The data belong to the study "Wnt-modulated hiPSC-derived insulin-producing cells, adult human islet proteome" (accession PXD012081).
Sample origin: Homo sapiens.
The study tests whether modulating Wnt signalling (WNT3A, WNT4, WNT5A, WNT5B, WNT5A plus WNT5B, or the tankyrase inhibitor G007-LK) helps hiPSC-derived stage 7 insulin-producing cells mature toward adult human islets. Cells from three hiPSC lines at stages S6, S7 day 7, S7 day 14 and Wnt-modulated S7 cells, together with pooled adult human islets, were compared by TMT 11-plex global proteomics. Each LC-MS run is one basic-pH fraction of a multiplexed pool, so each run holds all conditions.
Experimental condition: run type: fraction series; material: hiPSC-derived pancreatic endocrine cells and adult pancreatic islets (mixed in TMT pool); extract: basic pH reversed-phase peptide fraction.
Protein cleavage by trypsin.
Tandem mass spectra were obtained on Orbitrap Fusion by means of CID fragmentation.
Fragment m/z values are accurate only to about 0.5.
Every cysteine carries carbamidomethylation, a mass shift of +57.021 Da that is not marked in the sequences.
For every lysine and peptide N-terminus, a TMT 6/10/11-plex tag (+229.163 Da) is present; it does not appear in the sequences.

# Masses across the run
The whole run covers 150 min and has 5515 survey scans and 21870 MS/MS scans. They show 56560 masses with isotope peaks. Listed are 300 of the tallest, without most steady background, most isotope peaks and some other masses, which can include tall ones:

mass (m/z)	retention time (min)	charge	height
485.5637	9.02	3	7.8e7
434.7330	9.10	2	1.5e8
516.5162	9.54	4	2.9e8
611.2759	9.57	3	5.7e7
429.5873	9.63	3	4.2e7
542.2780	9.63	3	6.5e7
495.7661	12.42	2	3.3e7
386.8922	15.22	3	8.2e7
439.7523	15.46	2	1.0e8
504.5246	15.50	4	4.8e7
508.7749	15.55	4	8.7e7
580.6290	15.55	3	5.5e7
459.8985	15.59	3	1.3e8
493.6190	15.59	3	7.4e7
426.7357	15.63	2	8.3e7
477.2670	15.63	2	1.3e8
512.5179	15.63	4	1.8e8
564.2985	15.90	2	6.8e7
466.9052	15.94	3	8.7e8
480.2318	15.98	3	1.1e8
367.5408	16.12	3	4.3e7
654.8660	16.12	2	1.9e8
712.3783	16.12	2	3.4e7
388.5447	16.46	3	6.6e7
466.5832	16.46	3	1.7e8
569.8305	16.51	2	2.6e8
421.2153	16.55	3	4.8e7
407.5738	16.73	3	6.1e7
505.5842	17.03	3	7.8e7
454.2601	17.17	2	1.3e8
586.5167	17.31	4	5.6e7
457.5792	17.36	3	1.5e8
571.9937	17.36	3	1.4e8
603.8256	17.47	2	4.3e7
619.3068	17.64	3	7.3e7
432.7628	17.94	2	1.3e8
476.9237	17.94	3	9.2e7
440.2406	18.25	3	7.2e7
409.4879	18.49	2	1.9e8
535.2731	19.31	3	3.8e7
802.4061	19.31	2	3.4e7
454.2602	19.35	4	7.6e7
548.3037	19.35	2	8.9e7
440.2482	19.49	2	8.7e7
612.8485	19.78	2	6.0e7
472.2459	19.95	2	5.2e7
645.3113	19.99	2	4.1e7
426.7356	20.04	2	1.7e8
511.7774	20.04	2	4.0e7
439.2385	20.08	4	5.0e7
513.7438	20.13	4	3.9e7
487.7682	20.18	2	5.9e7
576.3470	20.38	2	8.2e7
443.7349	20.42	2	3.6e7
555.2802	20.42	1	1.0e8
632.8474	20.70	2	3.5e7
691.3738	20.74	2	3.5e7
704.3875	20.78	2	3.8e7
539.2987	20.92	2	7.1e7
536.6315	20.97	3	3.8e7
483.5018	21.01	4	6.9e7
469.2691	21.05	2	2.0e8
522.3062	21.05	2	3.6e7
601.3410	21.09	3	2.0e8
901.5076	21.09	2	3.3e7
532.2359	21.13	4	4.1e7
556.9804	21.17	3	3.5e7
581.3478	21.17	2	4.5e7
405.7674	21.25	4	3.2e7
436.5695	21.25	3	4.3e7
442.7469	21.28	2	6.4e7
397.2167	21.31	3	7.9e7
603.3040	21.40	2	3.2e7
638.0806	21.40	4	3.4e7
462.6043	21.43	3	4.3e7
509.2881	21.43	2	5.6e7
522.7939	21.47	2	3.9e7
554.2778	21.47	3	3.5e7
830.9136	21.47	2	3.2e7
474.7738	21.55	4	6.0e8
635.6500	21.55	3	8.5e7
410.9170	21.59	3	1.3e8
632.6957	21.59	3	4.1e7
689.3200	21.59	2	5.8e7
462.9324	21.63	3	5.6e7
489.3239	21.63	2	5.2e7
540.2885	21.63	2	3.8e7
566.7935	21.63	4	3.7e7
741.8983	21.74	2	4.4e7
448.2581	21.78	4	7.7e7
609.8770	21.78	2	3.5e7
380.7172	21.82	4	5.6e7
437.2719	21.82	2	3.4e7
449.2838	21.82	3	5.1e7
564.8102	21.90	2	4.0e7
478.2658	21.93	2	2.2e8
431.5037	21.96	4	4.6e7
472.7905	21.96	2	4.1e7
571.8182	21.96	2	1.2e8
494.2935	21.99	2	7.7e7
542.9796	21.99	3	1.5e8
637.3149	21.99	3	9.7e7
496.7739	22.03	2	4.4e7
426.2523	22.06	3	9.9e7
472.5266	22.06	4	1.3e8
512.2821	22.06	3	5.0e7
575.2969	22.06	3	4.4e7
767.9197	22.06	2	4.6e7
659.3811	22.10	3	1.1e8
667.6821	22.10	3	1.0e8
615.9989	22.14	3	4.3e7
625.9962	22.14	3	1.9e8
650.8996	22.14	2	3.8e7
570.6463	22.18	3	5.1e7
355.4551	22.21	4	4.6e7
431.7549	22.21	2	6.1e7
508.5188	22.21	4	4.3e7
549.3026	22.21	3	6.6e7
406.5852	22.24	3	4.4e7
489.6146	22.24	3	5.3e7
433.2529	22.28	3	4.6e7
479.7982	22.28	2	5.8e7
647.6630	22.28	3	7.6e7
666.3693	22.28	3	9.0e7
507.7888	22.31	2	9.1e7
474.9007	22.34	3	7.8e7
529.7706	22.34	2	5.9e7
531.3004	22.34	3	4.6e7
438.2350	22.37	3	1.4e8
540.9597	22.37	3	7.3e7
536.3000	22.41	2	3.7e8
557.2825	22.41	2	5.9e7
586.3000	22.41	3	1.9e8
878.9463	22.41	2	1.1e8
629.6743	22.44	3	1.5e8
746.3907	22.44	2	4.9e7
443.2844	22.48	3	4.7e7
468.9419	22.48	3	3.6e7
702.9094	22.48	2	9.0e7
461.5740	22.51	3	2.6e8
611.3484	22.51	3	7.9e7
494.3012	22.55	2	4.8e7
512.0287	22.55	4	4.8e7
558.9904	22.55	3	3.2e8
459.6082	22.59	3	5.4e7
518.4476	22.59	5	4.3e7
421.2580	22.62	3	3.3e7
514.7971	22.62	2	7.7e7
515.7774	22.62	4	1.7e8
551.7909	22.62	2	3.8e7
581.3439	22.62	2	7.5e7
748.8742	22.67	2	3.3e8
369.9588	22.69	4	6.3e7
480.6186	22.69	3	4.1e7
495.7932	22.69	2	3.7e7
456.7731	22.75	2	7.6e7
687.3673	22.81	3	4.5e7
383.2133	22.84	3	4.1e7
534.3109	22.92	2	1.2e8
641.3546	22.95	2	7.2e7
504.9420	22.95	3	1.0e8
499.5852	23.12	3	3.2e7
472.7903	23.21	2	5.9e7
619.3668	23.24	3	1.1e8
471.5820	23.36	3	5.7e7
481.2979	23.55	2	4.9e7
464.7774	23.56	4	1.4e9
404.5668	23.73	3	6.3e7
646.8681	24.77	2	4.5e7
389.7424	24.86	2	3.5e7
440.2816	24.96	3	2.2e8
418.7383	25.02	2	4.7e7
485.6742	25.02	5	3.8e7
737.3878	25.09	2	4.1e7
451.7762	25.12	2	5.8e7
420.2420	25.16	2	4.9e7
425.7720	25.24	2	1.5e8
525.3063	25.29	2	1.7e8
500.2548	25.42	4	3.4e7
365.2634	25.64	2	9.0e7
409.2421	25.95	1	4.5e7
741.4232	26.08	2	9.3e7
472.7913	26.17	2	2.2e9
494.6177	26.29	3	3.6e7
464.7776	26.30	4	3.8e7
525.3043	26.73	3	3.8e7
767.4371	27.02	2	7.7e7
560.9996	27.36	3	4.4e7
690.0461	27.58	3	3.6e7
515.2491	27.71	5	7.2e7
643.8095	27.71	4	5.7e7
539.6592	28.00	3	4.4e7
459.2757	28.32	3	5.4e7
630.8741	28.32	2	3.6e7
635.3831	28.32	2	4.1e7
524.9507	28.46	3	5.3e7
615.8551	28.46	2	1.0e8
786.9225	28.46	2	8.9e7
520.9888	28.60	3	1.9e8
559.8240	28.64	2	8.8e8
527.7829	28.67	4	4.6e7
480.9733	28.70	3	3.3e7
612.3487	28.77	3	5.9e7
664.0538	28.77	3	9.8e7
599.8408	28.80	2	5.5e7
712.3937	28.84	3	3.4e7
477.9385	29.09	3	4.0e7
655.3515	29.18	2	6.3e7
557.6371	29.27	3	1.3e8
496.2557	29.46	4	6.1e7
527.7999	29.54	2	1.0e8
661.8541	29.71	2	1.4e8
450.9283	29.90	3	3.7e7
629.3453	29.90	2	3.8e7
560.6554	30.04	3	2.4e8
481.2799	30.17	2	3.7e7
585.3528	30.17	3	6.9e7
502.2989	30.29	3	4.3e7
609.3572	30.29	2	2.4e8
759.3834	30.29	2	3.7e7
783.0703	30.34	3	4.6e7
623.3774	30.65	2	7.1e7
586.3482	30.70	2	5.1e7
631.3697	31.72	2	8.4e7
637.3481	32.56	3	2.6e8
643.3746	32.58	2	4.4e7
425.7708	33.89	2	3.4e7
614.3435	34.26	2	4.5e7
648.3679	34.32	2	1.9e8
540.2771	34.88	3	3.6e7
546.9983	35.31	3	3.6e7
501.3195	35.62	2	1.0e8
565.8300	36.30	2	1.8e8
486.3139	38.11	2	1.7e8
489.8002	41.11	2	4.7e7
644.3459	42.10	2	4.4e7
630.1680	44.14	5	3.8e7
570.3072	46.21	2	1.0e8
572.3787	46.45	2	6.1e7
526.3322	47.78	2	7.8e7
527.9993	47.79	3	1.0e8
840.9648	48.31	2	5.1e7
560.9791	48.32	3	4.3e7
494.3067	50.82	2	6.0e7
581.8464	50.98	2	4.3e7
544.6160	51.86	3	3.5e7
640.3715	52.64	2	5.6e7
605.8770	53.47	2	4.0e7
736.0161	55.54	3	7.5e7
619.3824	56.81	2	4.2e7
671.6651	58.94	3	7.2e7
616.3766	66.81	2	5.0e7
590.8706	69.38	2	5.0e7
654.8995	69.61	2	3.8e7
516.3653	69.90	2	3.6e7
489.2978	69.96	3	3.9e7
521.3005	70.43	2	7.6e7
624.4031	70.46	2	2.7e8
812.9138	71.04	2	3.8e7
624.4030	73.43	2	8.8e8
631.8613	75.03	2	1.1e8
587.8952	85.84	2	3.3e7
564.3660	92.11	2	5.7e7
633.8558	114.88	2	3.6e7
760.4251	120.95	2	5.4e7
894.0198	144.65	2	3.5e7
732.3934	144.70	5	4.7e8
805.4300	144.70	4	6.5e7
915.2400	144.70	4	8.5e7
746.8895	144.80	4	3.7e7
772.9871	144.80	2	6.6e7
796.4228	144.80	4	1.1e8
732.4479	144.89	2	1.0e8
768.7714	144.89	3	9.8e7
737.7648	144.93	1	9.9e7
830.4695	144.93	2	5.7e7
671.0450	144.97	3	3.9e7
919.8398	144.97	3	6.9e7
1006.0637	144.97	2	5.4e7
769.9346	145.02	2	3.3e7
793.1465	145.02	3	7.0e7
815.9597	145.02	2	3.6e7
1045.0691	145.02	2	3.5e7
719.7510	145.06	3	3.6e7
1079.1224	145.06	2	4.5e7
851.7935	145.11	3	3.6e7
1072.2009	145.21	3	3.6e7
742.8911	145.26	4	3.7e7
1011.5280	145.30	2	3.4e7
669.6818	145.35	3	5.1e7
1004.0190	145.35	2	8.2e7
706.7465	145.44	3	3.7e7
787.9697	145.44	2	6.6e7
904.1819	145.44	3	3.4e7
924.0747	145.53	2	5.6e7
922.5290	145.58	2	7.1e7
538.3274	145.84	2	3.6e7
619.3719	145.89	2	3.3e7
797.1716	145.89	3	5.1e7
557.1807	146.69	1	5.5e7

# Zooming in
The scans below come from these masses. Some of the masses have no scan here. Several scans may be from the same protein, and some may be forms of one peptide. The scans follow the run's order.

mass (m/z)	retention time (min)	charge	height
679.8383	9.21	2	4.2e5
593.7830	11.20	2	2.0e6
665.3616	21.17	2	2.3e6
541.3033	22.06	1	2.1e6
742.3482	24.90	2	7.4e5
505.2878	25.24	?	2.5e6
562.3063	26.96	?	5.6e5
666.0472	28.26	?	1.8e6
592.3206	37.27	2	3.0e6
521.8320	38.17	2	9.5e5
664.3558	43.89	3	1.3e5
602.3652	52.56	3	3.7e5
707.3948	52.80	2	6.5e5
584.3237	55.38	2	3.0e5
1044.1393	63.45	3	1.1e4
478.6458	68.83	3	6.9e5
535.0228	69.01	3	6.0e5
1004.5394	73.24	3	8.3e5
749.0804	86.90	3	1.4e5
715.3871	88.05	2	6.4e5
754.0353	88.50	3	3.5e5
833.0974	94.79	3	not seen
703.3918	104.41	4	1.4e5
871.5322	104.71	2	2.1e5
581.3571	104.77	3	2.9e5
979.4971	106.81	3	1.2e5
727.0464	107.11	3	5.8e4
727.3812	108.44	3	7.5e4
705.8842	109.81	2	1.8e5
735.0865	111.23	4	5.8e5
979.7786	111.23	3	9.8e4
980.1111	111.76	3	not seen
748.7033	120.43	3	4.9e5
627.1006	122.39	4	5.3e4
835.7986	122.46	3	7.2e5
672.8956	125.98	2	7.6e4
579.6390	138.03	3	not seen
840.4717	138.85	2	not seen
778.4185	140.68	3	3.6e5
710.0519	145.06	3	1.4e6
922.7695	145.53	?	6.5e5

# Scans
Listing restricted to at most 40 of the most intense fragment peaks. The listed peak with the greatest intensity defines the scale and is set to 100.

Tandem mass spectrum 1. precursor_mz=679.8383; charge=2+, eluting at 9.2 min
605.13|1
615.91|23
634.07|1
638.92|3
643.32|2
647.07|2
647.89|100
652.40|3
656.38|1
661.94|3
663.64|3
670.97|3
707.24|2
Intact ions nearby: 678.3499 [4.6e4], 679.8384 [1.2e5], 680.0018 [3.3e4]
Hits:
#1 M[Oxidation]QSDM[Oxidation]EK: 60%
Protein: Zinc finger protein RFP (TRIM27, P14373), if the peptide is right
Assignments: 652.40 is y3, 670.97 is prec-H2O++, 707.24 is b4

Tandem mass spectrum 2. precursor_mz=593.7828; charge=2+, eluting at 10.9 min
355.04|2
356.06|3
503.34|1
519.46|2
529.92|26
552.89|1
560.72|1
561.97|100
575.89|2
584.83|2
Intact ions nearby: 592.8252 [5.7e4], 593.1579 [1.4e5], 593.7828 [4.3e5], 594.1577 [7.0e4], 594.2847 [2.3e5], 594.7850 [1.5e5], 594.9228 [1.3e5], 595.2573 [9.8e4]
Hits:
#1 M[Oxidation]CM[Oxidation]TLGGR: 60%
Protein: Mitochondrial inner membrane m-AAA protease component AFG3L2 (AFG3L2, Q9Y4W6), if the peptide is right
Assignments: 584.83 is prec-H2O++

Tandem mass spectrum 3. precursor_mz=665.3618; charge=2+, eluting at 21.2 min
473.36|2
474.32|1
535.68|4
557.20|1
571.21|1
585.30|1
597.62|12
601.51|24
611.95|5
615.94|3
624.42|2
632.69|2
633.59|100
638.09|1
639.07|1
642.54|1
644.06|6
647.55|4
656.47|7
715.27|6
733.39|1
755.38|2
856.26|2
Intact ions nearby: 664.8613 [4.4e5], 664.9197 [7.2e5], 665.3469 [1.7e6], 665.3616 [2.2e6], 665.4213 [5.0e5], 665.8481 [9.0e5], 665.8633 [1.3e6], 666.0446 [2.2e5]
Hits:
#1 SLM[Oxidation]ETM[Oxidation]K: 60%
Protein: Cyclin-dependent kinase 11A (CDK11A, Q9UQ88) (or a close relative), if the peptide is right
Assignments: 624.42 is y3, 656.47 is prec-H2O++

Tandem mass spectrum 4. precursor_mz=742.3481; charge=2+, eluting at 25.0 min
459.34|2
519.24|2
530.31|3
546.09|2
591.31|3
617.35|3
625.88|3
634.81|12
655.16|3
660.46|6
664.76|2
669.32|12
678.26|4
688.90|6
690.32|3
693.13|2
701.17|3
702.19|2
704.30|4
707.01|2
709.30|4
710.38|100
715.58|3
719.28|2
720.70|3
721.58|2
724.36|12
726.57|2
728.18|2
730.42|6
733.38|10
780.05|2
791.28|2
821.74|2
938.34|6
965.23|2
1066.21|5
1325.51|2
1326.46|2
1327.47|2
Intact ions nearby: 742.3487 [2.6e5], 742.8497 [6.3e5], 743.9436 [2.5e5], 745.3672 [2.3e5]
Hits:
#1 DM[Oxidation]YVPNPSCR: 90%
Protein: E3 ubiquitin-protein ligase HECTD3 (HECTD3, Q5T447)
Assignments: 519.24 is y4, 655.16 is b3, 730.42 is y6, 733.38 is prec-H2O++

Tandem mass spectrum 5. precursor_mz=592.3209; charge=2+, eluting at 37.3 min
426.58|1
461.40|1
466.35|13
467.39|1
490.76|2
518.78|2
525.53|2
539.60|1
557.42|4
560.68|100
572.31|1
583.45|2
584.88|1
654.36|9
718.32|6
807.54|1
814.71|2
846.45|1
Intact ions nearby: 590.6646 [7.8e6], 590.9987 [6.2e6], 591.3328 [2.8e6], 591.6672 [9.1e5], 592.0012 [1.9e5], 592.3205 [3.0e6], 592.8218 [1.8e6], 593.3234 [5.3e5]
Hits:
#1 M[Oxidation]LLDQYR: 90%
Protein: Alpha-mannosidase 2 (MAN2A1, Q16706)
Assignments: 466.35 is y3, 467.39 is y3 iso1, 583.45 is prec-H2O++, 718.32 is b4

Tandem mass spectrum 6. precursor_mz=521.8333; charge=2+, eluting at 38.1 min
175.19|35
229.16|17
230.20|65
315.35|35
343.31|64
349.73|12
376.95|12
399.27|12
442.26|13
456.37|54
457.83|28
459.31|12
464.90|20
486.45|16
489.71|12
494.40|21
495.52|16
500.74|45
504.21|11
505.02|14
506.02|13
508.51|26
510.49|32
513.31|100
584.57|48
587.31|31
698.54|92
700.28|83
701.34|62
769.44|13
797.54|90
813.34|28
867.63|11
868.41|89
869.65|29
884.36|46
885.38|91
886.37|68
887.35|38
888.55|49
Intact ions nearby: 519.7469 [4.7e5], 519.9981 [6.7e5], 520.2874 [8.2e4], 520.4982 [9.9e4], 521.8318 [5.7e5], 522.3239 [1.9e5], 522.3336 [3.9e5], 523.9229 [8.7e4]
Hits:
#1 LLQNVAR: 65%
#2 ILQNVAR: 35%
These differ only by I and L, which have the same mass.
Protein: Myoferlin (MYOF, Q9NZM1) (or a close relative)
Assignments (first sequence): 175.19 is y1, 229.16 is y2-NH3, 230.20 is y4++, 315.35 is a1, 343.31 is b1, 442.26 is y4-NH3, 456.37 is b2, 459.31 is y4, 584.57 is b3, 587.31 is y5, 698.54 is b4, 700.28 is y6, 797.54 is b5

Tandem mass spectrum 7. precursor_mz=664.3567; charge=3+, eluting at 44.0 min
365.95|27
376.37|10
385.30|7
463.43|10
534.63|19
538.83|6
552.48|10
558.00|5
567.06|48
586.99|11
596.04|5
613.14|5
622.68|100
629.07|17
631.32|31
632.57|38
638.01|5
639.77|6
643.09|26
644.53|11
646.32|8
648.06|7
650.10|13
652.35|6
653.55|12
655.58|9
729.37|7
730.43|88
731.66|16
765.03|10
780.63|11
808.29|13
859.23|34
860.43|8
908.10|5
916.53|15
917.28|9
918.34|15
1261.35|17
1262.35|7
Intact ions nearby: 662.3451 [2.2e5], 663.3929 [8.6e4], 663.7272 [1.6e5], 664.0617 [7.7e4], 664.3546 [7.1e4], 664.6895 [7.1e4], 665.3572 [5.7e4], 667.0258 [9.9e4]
Hits:
#1 DIADSQPM[Oxidation]SAPVASK: 99%
Protein: Homeobox protein SIX4 (SIX4, Q9UIU6)
Assignments: 365.95 is y5++, 376.37 is y1, 463.43 is y2, 534.63 is y3, 552.48 is b8++, 558.00 is y9-H2O++, 567.06 is y9++, 586.99 is b9-H2O++, 596.04 is b9++, 622.68 is b10-H2O++, 631.32 is b10++ or y10++, 644.53 is b4, 729.37 is b12++, 730.43 is y5, 765.03 is b13++, 859.23 is b6

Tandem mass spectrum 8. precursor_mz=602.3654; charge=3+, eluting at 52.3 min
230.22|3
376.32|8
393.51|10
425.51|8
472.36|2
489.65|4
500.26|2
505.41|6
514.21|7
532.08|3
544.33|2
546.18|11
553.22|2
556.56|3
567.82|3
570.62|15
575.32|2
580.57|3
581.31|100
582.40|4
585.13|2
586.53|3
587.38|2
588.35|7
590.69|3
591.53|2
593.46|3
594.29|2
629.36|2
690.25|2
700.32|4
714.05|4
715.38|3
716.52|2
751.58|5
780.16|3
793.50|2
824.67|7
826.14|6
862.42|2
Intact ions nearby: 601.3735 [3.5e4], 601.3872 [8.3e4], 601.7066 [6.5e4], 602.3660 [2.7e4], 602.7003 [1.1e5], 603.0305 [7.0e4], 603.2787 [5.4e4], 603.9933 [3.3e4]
Hits:
#1 M[Oxidation]KDQLLPEK: 70%
Protein: Zinc finger protein 384 (ZNF384, Q8TF68), if the peptide is right
Assignments: 376.32 is y1, 505.41 is y2, 546.18 is b5++

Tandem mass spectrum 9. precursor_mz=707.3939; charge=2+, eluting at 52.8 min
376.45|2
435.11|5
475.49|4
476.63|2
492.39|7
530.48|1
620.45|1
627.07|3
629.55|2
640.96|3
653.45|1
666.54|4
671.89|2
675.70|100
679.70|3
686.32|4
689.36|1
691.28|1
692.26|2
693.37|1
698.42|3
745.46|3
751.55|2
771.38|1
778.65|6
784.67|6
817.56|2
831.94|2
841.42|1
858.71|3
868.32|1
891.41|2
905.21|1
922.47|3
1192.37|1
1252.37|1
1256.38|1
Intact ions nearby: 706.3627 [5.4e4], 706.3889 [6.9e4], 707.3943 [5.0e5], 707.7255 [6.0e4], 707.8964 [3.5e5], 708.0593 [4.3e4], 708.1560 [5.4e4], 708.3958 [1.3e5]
Hits:
#1 FDQTGLM[Oxidation]K: 90%
Protein: Alpha-mannosidase 2 (MAN2A1, Q16706)
Assignments: 376.45 is y1, 492.39 is b2, 698.42 is prec-H2O++, 778.65 is b5, 922.47 is y6

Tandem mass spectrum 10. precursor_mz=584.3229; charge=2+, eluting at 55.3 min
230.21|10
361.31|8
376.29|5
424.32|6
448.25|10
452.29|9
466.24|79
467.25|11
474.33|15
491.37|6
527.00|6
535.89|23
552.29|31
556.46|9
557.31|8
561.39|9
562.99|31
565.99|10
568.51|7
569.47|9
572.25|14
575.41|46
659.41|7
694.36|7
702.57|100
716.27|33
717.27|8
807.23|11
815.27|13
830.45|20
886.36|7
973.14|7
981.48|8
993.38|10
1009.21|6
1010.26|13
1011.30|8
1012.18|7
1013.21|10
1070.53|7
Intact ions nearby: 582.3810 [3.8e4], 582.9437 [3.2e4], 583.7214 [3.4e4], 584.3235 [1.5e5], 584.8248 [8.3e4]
Hits:
#1 MLLDQYR: 98%
Protein: Alpha-mannosidase 2 (MAN2A1, Q16706)
Assignments: 361.31 is b1, 448.25 is y3-H2O, 466.24 is y3, 467.25 is y3 iso1, 474.33 is b2, 569.47 is b3-H2O, 575.41 is prec-H2O++, 694.36 is y5, 702.57 is b4, 807.23 is y6, 830.45 is b5, 993.38 is b6

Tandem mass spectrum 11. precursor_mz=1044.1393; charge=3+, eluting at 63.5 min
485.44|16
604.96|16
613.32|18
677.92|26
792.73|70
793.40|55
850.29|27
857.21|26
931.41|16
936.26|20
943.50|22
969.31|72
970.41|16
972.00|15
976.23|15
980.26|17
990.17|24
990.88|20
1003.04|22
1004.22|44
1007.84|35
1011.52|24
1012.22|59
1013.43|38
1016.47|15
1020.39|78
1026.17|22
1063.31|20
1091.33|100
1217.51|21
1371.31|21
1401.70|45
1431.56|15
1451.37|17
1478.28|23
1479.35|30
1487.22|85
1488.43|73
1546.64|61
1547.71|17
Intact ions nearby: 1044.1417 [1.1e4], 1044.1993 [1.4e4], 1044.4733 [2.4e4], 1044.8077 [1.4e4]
Hits:
#1 CCFCFSPGGEDTEEQQPGKEGPR: 99%
Protein: Serine incorporator 5 (SERINC5, Q86VE9)
Assignments: 485.44 is y7++, 613.32 is y9++, 677.92 is y10++, 792.73 is y12++, 850.29 is y13++, 857.21 is b4, 943.50 is y15++, 969.31 is y7, 970.41 is y7 iso1, 972.00 is y16++, 976.23 is a5, 1004.22 is b5, 1011.52 is y17-H2O++, 1020.39 is y17++, 1063.31 is a6, 1091.33 is b6, 1217.51 is y20++, 1371.31 is y22++, 1401.70 is b20++, 1431.56 is b10, 1546.64 is b11, 1547.71 is b11 iso1

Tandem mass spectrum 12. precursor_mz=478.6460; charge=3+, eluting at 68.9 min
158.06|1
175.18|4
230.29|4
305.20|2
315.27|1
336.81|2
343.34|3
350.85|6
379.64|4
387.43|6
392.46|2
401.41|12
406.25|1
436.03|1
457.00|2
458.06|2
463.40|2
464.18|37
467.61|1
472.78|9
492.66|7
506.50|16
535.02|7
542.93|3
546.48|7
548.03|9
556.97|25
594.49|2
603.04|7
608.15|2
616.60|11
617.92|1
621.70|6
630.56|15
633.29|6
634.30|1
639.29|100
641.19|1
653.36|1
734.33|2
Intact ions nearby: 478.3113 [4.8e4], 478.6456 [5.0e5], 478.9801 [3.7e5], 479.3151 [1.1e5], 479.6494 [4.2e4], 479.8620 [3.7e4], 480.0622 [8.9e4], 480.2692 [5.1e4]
Hits:
#1 LKTPITFR: 99%
Protein: Coagulation factor X (F10, P00742)
Assignments: 175.18 is y1, 305.20 is y2-NH3, 343.34 is b1, 350.85 is b2++, 401.41 is b3++, 472.78 is prec-H2O+++, 506.50 is b5++, 546.48 is y7++, 548.03 is b6-H2O++, 556.97 is b6++, 630.56 is b7++, 633.29 is y5, 634.30 is y5 iso1, 734.33 is y6

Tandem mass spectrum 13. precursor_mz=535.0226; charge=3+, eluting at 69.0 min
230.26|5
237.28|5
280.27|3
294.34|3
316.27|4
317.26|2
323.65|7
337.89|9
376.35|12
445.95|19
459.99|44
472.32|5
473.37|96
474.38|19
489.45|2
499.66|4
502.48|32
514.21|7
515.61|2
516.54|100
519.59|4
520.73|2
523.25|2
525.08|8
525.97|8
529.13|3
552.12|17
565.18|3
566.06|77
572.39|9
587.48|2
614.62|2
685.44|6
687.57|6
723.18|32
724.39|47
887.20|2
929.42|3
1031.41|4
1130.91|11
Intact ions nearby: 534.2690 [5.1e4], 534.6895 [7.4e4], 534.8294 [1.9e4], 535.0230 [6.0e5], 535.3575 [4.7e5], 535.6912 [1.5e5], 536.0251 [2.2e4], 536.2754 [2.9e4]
Hits:
#1 KSPFLVPK: 99%
Protein: Nucleoside diphosphate phosphatase ENTPD5 (ENTPD5, O75356)
Assignments: 237.28 is y2++, 294.34 is b1++, 337.89 is b2++, 376.35 is y1, 459.99 is b4++, 473.37 is y2, 474.38 is y2 iso1, 516.54 is b5++, 529.13 is prec-H2O+++, 566.06 is b6++, 572.39 is y3, 587.48 is b1, 614.62 is b7++, 685.44 is y4, 1130.91 is b6

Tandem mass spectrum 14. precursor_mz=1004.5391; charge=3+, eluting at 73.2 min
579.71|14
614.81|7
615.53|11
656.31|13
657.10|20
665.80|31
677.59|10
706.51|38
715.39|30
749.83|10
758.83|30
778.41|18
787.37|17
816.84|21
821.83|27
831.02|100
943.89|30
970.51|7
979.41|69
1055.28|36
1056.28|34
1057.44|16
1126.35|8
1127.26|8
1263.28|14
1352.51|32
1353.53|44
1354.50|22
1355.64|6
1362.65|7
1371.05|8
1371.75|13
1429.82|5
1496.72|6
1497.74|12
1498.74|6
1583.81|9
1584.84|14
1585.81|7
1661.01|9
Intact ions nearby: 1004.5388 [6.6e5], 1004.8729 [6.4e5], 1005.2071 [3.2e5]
Hits:
#1 KELQAEATVSGSPEAPGTNVVSEPR: 90%
Protein: UBX domain-containing protein 6 (UBXN6, Q9BZV1)
Assignments: 579.71 is b6++, 614.81 is b7++, 665.80 is b8++, 715.39 is b9++, 758.83 is b10++, 787.37 is b11++, 821.83 is b12-H2O++ or b12-NH3++, 943.89 is b14++, 979.41 is b15++, 1055.28 is y10, 1126.35 is y11, 1352.51 is y13, 1371.05 is b23++, 1496.72 is y15, 1497.74 is b10-H2O, 1498.74 is b10-H2O iso1, 1583.81 is y16

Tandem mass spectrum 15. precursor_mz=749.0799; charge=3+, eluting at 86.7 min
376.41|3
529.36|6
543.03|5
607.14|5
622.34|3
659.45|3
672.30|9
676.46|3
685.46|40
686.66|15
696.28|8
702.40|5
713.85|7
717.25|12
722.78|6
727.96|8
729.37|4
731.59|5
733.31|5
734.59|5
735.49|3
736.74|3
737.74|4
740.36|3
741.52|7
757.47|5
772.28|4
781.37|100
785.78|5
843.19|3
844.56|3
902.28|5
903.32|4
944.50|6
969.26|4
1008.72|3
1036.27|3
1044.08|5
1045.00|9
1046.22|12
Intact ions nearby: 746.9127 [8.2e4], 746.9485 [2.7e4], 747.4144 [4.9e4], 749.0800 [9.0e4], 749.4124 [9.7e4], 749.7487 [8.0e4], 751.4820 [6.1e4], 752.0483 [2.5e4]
Hits:
#1 QLVDIREEMPEQTAK: 90%
Protein: Intraflagellar transport protein 81 homolog (IFT81, Q8WYA0)
Assignments: 376.41 is y1, 672.30 is b9++, 676.46 is y4, 685.46 is b4, 686.66 is b4 iso1, 781.37 is y11++, 944.50 is y14++

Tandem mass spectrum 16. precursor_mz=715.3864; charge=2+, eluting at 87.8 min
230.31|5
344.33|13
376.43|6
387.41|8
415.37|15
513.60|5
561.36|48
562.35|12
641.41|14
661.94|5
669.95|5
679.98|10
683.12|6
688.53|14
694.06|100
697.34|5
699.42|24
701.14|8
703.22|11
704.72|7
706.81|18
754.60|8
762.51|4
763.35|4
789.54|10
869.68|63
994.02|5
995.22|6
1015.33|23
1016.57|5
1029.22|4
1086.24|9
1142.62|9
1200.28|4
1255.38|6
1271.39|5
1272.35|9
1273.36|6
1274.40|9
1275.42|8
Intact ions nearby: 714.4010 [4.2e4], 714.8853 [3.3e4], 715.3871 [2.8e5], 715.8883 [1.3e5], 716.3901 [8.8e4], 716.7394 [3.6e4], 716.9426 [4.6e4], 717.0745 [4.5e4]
Hits:
#1 NAPELDCLIR: 99%
Protein: Protein TASOR (TASOR, Q9UK61)
Assignments: 344.33 is b1, 387.41 is a2, 415.37 is b2, 561.36 is y4, 562.35 is y4 iso1, 641.41 is b4, 754.60 is b5, 789.54 is y6, 869.68 is b6, 1142.62 is b8

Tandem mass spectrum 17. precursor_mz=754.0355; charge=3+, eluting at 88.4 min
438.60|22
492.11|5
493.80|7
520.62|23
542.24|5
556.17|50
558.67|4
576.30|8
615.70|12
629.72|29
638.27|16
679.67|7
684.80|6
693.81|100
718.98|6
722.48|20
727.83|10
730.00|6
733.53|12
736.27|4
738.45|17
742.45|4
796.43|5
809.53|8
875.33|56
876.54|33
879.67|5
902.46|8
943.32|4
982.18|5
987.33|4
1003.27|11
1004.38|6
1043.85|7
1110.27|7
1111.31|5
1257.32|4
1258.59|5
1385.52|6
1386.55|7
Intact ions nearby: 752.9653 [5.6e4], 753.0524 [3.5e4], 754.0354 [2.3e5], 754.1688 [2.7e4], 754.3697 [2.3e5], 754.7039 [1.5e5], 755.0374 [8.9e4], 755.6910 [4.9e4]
Hits:
#1 HWNEWGAFQPQM[Oxidation]QSLR: 99%
Protein: Beta-crystallin B1 (CRYBB1, P53674)
Assignments: 438.60 is y7++, 520.62 is b6++, 556.17 is b7++, 629.72 is b8++, 693.81 is b9++, 733.53 is b10-NH3++, 796.43 is b4, 875.33 is y7, 943.32 is b13++, 982.18 is b5, 1003.27 is y8, 1004.38 is y8 iso1, 1110.27 is b7, 1111.31 is b7 iso1, 1257.32 is b8, 1385.52 is b9, 1386.55 is b9 iso1

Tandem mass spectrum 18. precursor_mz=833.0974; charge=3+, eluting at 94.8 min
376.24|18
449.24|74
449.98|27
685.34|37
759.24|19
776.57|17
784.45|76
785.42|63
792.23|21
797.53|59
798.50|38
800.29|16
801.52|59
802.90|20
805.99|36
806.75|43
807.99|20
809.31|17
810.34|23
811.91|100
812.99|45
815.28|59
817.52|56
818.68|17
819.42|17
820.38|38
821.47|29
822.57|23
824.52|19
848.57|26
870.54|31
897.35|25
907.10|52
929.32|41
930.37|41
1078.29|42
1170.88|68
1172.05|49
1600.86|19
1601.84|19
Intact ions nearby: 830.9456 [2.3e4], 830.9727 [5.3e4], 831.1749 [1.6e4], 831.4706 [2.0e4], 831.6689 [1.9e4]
Hits: no confident match

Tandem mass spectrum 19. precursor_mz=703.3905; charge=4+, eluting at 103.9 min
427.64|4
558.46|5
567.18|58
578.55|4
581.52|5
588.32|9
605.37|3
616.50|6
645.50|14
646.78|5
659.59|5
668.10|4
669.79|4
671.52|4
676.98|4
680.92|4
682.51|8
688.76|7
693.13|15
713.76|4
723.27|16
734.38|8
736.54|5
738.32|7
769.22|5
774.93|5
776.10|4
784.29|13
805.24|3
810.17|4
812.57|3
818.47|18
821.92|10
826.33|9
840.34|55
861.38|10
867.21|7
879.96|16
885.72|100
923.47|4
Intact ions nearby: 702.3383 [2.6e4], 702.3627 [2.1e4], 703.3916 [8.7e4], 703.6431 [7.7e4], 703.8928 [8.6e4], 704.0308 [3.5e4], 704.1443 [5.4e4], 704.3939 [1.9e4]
Hits:
#1 EFVEACLNKEPSFRPTAK: 99%
Protein: Serine/threonine-protein kinase 24 (STK24, Q9Y6E0)
Assignments: 567.18 is y8++, 605.37 is b3, 645.50 is y4, 693.13 is y14+++, 734.38 is b4, 810.17 is y10++, 818.47 is y17+++, 840.34 is b10++, 867.21 is y11++, 879.96 is b11-NH3++ or b11-H2O++

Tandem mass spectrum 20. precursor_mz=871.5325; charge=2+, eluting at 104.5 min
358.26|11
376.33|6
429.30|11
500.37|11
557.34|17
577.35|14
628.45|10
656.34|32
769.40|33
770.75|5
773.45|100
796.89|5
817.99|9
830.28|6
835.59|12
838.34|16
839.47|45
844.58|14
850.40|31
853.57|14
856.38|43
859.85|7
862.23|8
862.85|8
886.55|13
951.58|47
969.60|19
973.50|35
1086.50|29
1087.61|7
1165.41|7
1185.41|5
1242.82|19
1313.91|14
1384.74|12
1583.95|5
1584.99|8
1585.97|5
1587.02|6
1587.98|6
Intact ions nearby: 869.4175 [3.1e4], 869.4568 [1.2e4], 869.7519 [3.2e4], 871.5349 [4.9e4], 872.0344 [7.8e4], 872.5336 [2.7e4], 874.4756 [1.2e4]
Hits:
#1 QAAGVISLPVGGSK: 99%
Protein: Putative RNA-binding protein 15B (RBM15B, Q8NDT2)
Assignments: 358.26 is b1, 376.33 is y1, 429.30 is b2, 500.37 is b3, 557.34 is b4, 577.35 is y4, 628.45 is a5, 656.34 is b5, 769.40 is b6, 773.45 is y6, 838.34 is b7-H2O, 839.47 is b7-NH3, 856.38 is b7, 862.23 is prec-H2O++, 886.55 is y7, 951.58 is b8-H2O, 969.60 is b8, 973.50 is y8, 1086.50 is y9, 1087.61 is y9 iso1, 1242.82 is y11, 1313.91 is y12, 1384.74 is y13

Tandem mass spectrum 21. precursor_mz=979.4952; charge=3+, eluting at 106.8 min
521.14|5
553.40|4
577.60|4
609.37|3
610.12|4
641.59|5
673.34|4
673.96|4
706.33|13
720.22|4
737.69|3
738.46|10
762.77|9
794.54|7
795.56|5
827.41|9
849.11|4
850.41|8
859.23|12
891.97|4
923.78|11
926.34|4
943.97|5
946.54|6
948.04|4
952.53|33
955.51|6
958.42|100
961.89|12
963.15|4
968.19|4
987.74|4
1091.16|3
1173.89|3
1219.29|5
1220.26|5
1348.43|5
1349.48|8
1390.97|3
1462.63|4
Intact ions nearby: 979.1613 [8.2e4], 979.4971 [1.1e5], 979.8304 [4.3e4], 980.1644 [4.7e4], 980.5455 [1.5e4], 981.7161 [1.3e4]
Hits:
#1 KM[Oxidation]QQNIQELEEQLEEEESAR with an M+1 precursor: 65%
#2 KM[Oxidation]QQNIQELEEQ[Deamidated]LEEEESAR: 10%
Protein: Myosin-9 (MYH9, P35579), if the peptide is right
Assignments (first sequence): 609.37 is b6++, 610.12 is y10++, 673.34 is b7++, 706.33 is a2, 720.22 is y6, 737.69 is b8++, 849.11 is y7, 859.23 is b10++, 923.78 is b11++, 1219.29 is y10, 1348.43 is y11

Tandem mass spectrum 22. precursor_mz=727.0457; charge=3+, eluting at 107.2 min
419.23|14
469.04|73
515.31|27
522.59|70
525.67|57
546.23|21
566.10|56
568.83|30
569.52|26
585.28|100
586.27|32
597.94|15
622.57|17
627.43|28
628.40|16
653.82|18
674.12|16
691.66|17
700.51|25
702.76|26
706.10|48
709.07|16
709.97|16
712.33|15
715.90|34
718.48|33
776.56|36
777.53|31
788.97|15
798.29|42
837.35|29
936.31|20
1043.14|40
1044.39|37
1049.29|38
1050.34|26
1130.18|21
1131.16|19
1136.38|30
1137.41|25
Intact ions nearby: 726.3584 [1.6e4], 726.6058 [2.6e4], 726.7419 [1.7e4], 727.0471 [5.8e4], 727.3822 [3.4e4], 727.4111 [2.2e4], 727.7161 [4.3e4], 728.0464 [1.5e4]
Hits:
#1 GIDPPQVLSPDM[Oxidation]VPPSER: 90%
Protein: Epidermal growth factor receptor substrate 15-like 1 (EPS15L1, Q9UBC2)
Assignments: 419.23 is b6++, 515.31 is b3, 522.59 is y9++, 566.10 is y10++, 568.83 is b9++, 585.28 is y5, 586.27 is y5 iso1, 622.57 is y11++, 709.07 is b5, 788.97 is b13-H2O++, 798.29 is b13++, 837.35 is b6, 936.31 is b7, 1043.14 is y9, 1049.29 is b8, 1050.34 is b8 iso1, 1130.18 is y10, 1136.38 is b9, 1137.41 is b9 iso1

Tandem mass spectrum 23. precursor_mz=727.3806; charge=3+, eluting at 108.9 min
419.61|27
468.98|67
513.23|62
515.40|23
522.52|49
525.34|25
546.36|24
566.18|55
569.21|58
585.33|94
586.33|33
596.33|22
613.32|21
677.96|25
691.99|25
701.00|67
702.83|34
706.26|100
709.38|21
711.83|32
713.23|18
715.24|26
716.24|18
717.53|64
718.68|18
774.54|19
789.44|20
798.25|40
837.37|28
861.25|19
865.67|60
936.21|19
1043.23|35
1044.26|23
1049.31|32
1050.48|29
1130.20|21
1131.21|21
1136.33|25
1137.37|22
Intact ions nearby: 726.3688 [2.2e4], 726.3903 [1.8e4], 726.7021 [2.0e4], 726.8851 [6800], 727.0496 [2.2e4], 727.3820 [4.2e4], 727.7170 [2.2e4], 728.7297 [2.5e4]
Hits:
#1 GIDPPQVLSPDM[Oxidation]VPPSER with an M+1 precursor: 80%
Protein: Epidermal growth factor receptor substrate 15-like 1 (EPS15L1, Q9UBC2), if the peptide is right
Assignments: 522.52 is y9++, 525.34 is b8++, 566.18 is y10++, 569.21 is b9++, 585.33 is y5, 586.33 is y5 iso1, 613.32 is y11-H2O++, 709.38 is b5, 798.25 is b13++, 837.37 is b6 or b14-H2O++, 936.21 is b7, 1043.23 is y9, 1044.26 is y9 iso1, 1049.31 is b8, 1130.20 is y10, 1136.33 is b9, 1137.37 is b9 iso1

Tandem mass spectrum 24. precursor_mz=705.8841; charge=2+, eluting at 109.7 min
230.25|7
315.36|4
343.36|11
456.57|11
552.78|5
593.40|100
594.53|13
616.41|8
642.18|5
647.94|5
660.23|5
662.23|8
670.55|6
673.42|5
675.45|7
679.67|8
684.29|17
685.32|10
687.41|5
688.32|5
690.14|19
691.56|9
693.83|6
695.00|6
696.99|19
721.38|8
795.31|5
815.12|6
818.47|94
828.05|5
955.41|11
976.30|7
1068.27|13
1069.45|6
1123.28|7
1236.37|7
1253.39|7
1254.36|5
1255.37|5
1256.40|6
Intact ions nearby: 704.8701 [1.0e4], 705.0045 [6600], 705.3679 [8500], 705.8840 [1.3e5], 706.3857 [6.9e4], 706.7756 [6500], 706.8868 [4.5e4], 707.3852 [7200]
Hits:
#1 LLCSN[Deamidated]SAFLR: 99%
Protein: NEDD8-activating enzyme E1 regulatory subunit (NAE1, Q13564)
Assignments: 315.36 is a1, 343.36 is b1, 456.57 is b2, 593.40 is y5, 594.53 is y5 iso1, 616.41 is b3, 675.45 is a4, 696.99 is prec-H2O++, 795.31 is y7, 818.47 is b5, 955.41 is y8, 1068.27 is y9, 1069.45 is y9 iso1

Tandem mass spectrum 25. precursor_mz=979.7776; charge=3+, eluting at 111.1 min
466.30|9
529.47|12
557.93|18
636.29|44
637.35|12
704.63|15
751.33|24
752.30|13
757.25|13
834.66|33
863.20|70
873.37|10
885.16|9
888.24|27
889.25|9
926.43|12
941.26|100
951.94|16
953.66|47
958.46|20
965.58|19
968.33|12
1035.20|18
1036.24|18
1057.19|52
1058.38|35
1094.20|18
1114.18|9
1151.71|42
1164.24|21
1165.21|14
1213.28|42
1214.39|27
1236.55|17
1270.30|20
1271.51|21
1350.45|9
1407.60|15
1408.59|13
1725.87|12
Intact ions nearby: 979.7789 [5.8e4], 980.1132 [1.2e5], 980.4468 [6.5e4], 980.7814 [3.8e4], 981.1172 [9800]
Hits:
#1 HTCEQGDGVGPYGWEFHDGLSFGR: 99%
Protein: Mannosyl-oligosaccharide glucosidase (MOGS, Q13724)
Assignments: 529.47 is b7++, 557.93 is b8++, 636.29 is y6, 637.35 is y6 iso1, 704.63 is y12++, 751.33 is y7, 752.30 is y7 iso1, 757.25 is b4 or b12-NH3++, 834.66 is y14++, 863.20 is y15++, 885.16 is b5, 888.24 is y8, 889.25 is y8 iso1, 941.26 is y17++, 951.94 is b15++, 1035.20 is y9, 1057.19 is b7, 1058.38 is b7 iso1, 1094.20 is b17++, 1114.18 is b8, 1151.71 is b18++, 1164.24 is y10, 1165.21 is y10 iso1, 1213.28 is b9, 1214.39 is b9 iso1, 1236.55 is b20++, 1270.30 is b10, 1271.51 is b21-NH3++ or b21-H2O++, 1350.45 is y11, 1407.60 is y12, 1408.59 is y12 iso1

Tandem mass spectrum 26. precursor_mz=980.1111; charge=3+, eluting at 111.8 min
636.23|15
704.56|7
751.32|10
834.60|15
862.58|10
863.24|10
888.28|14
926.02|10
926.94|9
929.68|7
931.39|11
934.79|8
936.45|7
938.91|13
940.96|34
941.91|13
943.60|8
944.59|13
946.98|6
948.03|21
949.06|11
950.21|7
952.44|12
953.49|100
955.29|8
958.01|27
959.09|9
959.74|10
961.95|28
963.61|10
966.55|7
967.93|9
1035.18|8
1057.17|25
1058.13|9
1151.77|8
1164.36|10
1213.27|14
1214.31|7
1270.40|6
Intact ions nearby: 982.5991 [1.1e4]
Hits:
#1 HTCEQGDGVGPYGWEFHDGLSFGR with an M+1 precursor: 85%
Protein: Mannosyl-oligosaccharide glucosidase (MOGS, Q13724)
Assignments: 636.23 is y6, 704.56 is y12++, 751.32 is y7, 834.60 is y14++, 863.24 is y15++, 888.28 is y8, 940.96 is y17++, 1035.18 is y9, 1057.17 is b7, 1058.13 is b7 iso1, 1151.77 is b18++, 1164.36 is y10, 1213.27 is b9, 1214.31 is b9 iso1, 1270.40 is b10

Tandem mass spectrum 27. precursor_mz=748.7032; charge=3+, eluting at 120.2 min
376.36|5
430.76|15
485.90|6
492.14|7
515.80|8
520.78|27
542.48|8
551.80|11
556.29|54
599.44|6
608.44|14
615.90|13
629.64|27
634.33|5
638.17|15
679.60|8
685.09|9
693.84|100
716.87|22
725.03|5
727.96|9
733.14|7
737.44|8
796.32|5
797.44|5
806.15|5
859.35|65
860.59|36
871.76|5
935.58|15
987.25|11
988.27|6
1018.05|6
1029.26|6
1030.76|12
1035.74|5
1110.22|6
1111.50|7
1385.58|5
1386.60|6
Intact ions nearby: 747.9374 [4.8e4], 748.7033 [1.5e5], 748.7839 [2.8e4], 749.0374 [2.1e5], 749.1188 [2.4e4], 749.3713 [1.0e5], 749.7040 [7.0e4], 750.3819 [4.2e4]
Relative to scan 17, this peptide measures about 16.00 Da lighter. Shared peaks include that scan's b4, b8++ and b9. Moved by the same mass, divided by the ion's charge: scan 17's b13++ to 935.58, y7 to 859.35.
Hits:
#1 HWNEWGAFQPQMQSLR: 99%
Protein: Beta-crystallin B1 (CRYBB1, P53674)
Assignments: 629.64 is b8++, 634.33 is y5, 725.03 is y12++, 796.32 is b4, 806.15 is b11++, 859.35 is y7, 871.76 is b12++, 935.58 is b13++, 1035.74 is b15++, 1385.58 is b9

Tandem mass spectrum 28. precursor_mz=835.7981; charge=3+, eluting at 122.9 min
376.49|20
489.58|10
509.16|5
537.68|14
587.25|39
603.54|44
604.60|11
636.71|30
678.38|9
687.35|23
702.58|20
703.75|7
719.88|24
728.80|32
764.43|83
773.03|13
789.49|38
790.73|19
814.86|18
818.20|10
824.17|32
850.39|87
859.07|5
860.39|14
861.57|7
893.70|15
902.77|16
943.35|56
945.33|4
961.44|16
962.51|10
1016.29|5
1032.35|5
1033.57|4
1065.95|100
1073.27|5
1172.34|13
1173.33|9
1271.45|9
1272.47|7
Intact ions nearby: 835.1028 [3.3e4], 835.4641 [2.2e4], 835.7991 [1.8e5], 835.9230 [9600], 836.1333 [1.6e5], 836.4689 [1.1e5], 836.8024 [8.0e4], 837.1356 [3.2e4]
Hits:
#1 QVETEEAGVVTTATASVNLK: 99%
Protein: PC4 and SFRS1-interacting protein (PSIP1, O75475)
Assignments: 376.49 is y1, 489.58 is y2, 603.54 is y3, 604.60 is y3 iso1, 636.71 is b10++, 687.35 is b4, 702.58 is y4, 703.75 is y4 iso1, 773.03 is b13++, 789.49 is y5, 814.86 is b14-H2O++ or b14-NH3++, 859.07 is b15++, 860.39 is y6, 861.57 is y6 iso1, 893.70 is b16-H2O++, 902.77 is b16++, 945.33 is b6, 961.44 is y7, 962.51 is y7 iso1, 1065.95 is b19++, 1073.27 is b8, 1172.34 is b9, 1173.33 is b9 iso1, 1271.45 is b10, 1272.47 is b10 iso1

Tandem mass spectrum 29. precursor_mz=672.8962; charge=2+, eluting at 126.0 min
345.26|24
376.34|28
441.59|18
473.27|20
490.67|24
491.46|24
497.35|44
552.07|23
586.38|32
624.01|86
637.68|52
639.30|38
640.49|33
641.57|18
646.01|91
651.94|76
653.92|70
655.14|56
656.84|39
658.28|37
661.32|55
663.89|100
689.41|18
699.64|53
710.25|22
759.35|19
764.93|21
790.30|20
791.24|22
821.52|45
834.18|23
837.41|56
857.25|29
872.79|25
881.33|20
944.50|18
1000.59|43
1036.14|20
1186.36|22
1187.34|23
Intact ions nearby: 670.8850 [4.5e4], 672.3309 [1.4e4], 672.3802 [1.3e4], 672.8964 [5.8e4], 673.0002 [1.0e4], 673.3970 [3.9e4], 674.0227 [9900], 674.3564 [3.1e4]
Hits:
#1 DQLIWSVVR: 95%
Protein: Intermembrane lipid transfer protein VPS13C (VPS13C, Q709C8)
Assignments: 345.26 is b1, 473.27 is b2, 586.38 is b3, 663.89 is prec-H2O++, 699.64 is b4, 759.35 is y6, 872.79 is y7, 1000.59 is y8

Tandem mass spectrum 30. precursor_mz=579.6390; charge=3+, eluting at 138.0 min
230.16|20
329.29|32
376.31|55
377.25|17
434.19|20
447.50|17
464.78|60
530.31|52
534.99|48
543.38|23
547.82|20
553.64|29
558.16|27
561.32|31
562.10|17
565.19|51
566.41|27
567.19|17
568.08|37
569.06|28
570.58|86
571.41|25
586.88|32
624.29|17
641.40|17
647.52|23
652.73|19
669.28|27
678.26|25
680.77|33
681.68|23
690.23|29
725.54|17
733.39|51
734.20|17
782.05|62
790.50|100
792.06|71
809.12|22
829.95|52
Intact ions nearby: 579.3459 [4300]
Hits:
#1 LSLQQEMLMQMR: 90%
Protein: Calmodulin-regulated spectrin-associated protein 2 (CAMSAP2, Q08AD1)
Assignments: 434.19 is y3, 464.78 is b6++, 530.31 is b7++, 543.38 is b3, 565.19 is y4, 586.88 is b8++, 652.73 is b9++, 678.26 is y5, 782.05 is b11++

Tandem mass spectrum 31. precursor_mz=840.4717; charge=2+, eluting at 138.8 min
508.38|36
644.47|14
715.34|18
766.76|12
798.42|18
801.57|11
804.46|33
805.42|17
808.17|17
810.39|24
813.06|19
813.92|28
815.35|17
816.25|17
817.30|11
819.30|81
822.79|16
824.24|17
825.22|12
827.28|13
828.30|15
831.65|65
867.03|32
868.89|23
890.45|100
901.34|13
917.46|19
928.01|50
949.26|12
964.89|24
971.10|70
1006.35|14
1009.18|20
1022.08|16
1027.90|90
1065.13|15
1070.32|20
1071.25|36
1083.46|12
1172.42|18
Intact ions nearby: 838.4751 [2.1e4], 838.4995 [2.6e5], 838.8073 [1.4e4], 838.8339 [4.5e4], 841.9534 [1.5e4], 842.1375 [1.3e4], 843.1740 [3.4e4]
Hits:
#1 YALWWSPNGK: 90%
Protein: Prolyl endopeptidase FAP (FAP, Q12884)
Assignments: 644.47 is y4, 831.65 is prec-H2O++, 917.46 is y6

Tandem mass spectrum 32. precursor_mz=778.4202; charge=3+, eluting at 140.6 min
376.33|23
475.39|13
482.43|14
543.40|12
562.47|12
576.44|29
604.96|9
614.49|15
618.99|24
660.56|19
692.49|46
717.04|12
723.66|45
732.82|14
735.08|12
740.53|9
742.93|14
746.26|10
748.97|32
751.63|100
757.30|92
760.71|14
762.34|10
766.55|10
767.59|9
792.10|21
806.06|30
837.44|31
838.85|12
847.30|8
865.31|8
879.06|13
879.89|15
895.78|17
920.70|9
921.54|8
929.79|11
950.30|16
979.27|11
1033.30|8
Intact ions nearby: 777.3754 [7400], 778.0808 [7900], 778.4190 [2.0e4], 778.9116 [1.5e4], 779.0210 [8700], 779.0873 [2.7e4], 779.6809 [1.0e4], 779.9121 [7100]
Hits:
#1 LAEAHPDCLM[Oxidation]LNFTVK: 99%
Protein: Negative elongation factor C/D (NELFCD, Q8IXH7)
Assignments: 376.33 is y1, 475.39 is y2, 482.43 is b7++, 543.40 is b3, 562.47 is b8++, 576.44 is y3, 614.49 is b4, 618.99 is b9++, 692.49 is b10++, 723.66 is y4, 748.97 is b11++, 751.63 is b5, 792.10 is y11++, 806.06 is b12++, 837.44 is y5, 879.89 is b13++

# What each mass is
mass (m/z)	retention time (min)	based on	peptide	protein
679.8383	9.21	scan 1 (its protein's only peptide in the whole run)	M[Oxidation]QSDM[Oxidation]EK (uncertain)	TRIM27, if the peptide is right (rests on one peptide)
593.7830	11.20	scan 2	M[Oxidation]CM[Oxidation]TLGGR (uncertain)	AFG3L2, if the peptide is right
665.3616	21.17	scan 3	SLM[Oxidation]ETM[Oxidation]K (uncertain)	CDK11A (or a close relative), if the peptide is right
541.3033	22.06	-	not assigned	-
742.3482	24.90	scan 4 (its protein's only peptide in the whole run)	DM[Oxidation]YVPNPSCR	HECTD3 (rests on one peptide)
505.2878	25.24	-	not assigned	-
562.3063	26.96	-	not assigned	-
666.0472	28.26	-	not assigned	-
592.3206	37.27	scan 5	M[Oxidation]LLDQYR	MAN2A1
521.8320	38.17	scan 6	LLQNVAR (I or L uncertain)	MYOF (or a close relative)
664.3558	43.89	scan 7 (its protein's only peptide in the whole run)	DIADSQPM[Oxidation]SAPVASK	SIX4 (rests on one peptide)
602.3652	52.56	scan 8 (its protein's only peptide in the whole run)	M[Oxidation]KDQLLPEK (uncertain)	ZNF384, if the peptide is right (rests on one peptide)
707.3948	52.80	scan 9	FDQTGLM[Oxidation]K	MAN2A1
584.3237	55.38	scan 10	MLLDQYR	MAN2A1
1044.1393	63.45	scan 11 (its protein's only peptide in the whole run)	CCFCFSPGGEDTEEQQPGKEGPR	SERINC5 (rests on one peptide)
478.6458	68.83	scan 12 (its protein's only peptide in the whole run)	LKTPITFR	F10 (rests on one peptide)
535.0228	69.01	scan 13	KSPFLVPK	ENTPD5
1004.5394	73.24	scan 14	KELQAEATVSGSPEAPGTNVVSEPR	UBXN6
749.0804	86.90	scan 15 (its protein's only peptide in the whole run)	QLVDIREEMPEQTAK	IFT81 (rests on one peptide)
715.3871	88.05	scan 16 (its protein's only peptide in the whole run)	NAPELDCLIR	TASOR (rests on one peptide)
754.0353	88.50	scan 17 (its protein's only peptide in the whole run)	HWNEWGAFQPQM[Oxidation]QSLR	CRYBB1 (rests on one peptide)
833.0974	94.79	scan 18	not assigned	-
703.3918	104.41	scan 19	EFVEACLNKEPSFRPTAK	STK24
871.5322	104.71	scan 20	QAAGVISLPVGGSK	RBM15B
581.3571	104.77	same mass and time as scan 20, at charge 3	QAAGVISLPVGGSK	RBM15B
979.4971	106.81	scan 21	KM[Oxidation]QQNIQELEEQLEEEESAR with an M+1 precursor (uncertain)	MYH9, if the peptide is right
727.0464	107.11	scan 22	GIDPPQVLSPDM[Oxidation]VPPSER	EPS15L1
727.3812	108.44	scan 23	GIDPPQVLSPDM[Oxidation]VPPSER with an M+1 precursor (uncertain)	EPS15L1, if the peptide is right
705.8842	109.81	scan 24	LLCSN[Deamidated]SAFLR	NAE1
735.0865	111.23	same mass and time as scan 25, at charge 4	HTCEQGDGVGPYGWEFHDGLSFGR	MOGS
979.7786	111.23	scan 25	HTCEQGDGVGPYGWEFHDGLSFGR	MOGS
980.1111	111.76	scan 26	HTCEQGDGVGPYGWEFHDGLSFGR with an M+1 precursor	MOGS
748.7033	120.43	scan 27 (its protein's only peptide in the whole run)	HWNEWGAFQPQMQSLR	CRYBB1 (rests on one peptide)
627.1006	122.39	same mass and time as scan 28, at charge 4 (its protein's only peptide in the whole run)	QVETEEAGVVTTATASVNLK	PSIP1 (rests on one peptide)
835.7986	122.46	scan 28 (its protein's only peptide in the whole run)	QVETEEAGVVTTATASVNLK	PSIP1 (rests on one peptide)
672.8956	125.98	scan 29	DQLIWSVVR	VPS13C
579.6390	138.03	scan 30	LSLQQEMLMQMR	CAMSAP2
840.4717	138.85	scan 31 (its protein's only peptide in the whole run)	YALWWSPNGK	FAP (rests on one peptide)
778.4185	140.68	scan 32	LAEAHPDCLM[Oxidation]LNFTVK	NELFCD
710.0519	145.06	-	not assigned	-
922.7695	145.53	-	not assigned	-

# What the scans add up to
- Scans 5, 9 and 10: 2 peptides of Alpha-mannosidase 2 (MAN2A1, Q16706). These scans cover residues 402-408 and 769-776 of its 1144 residues.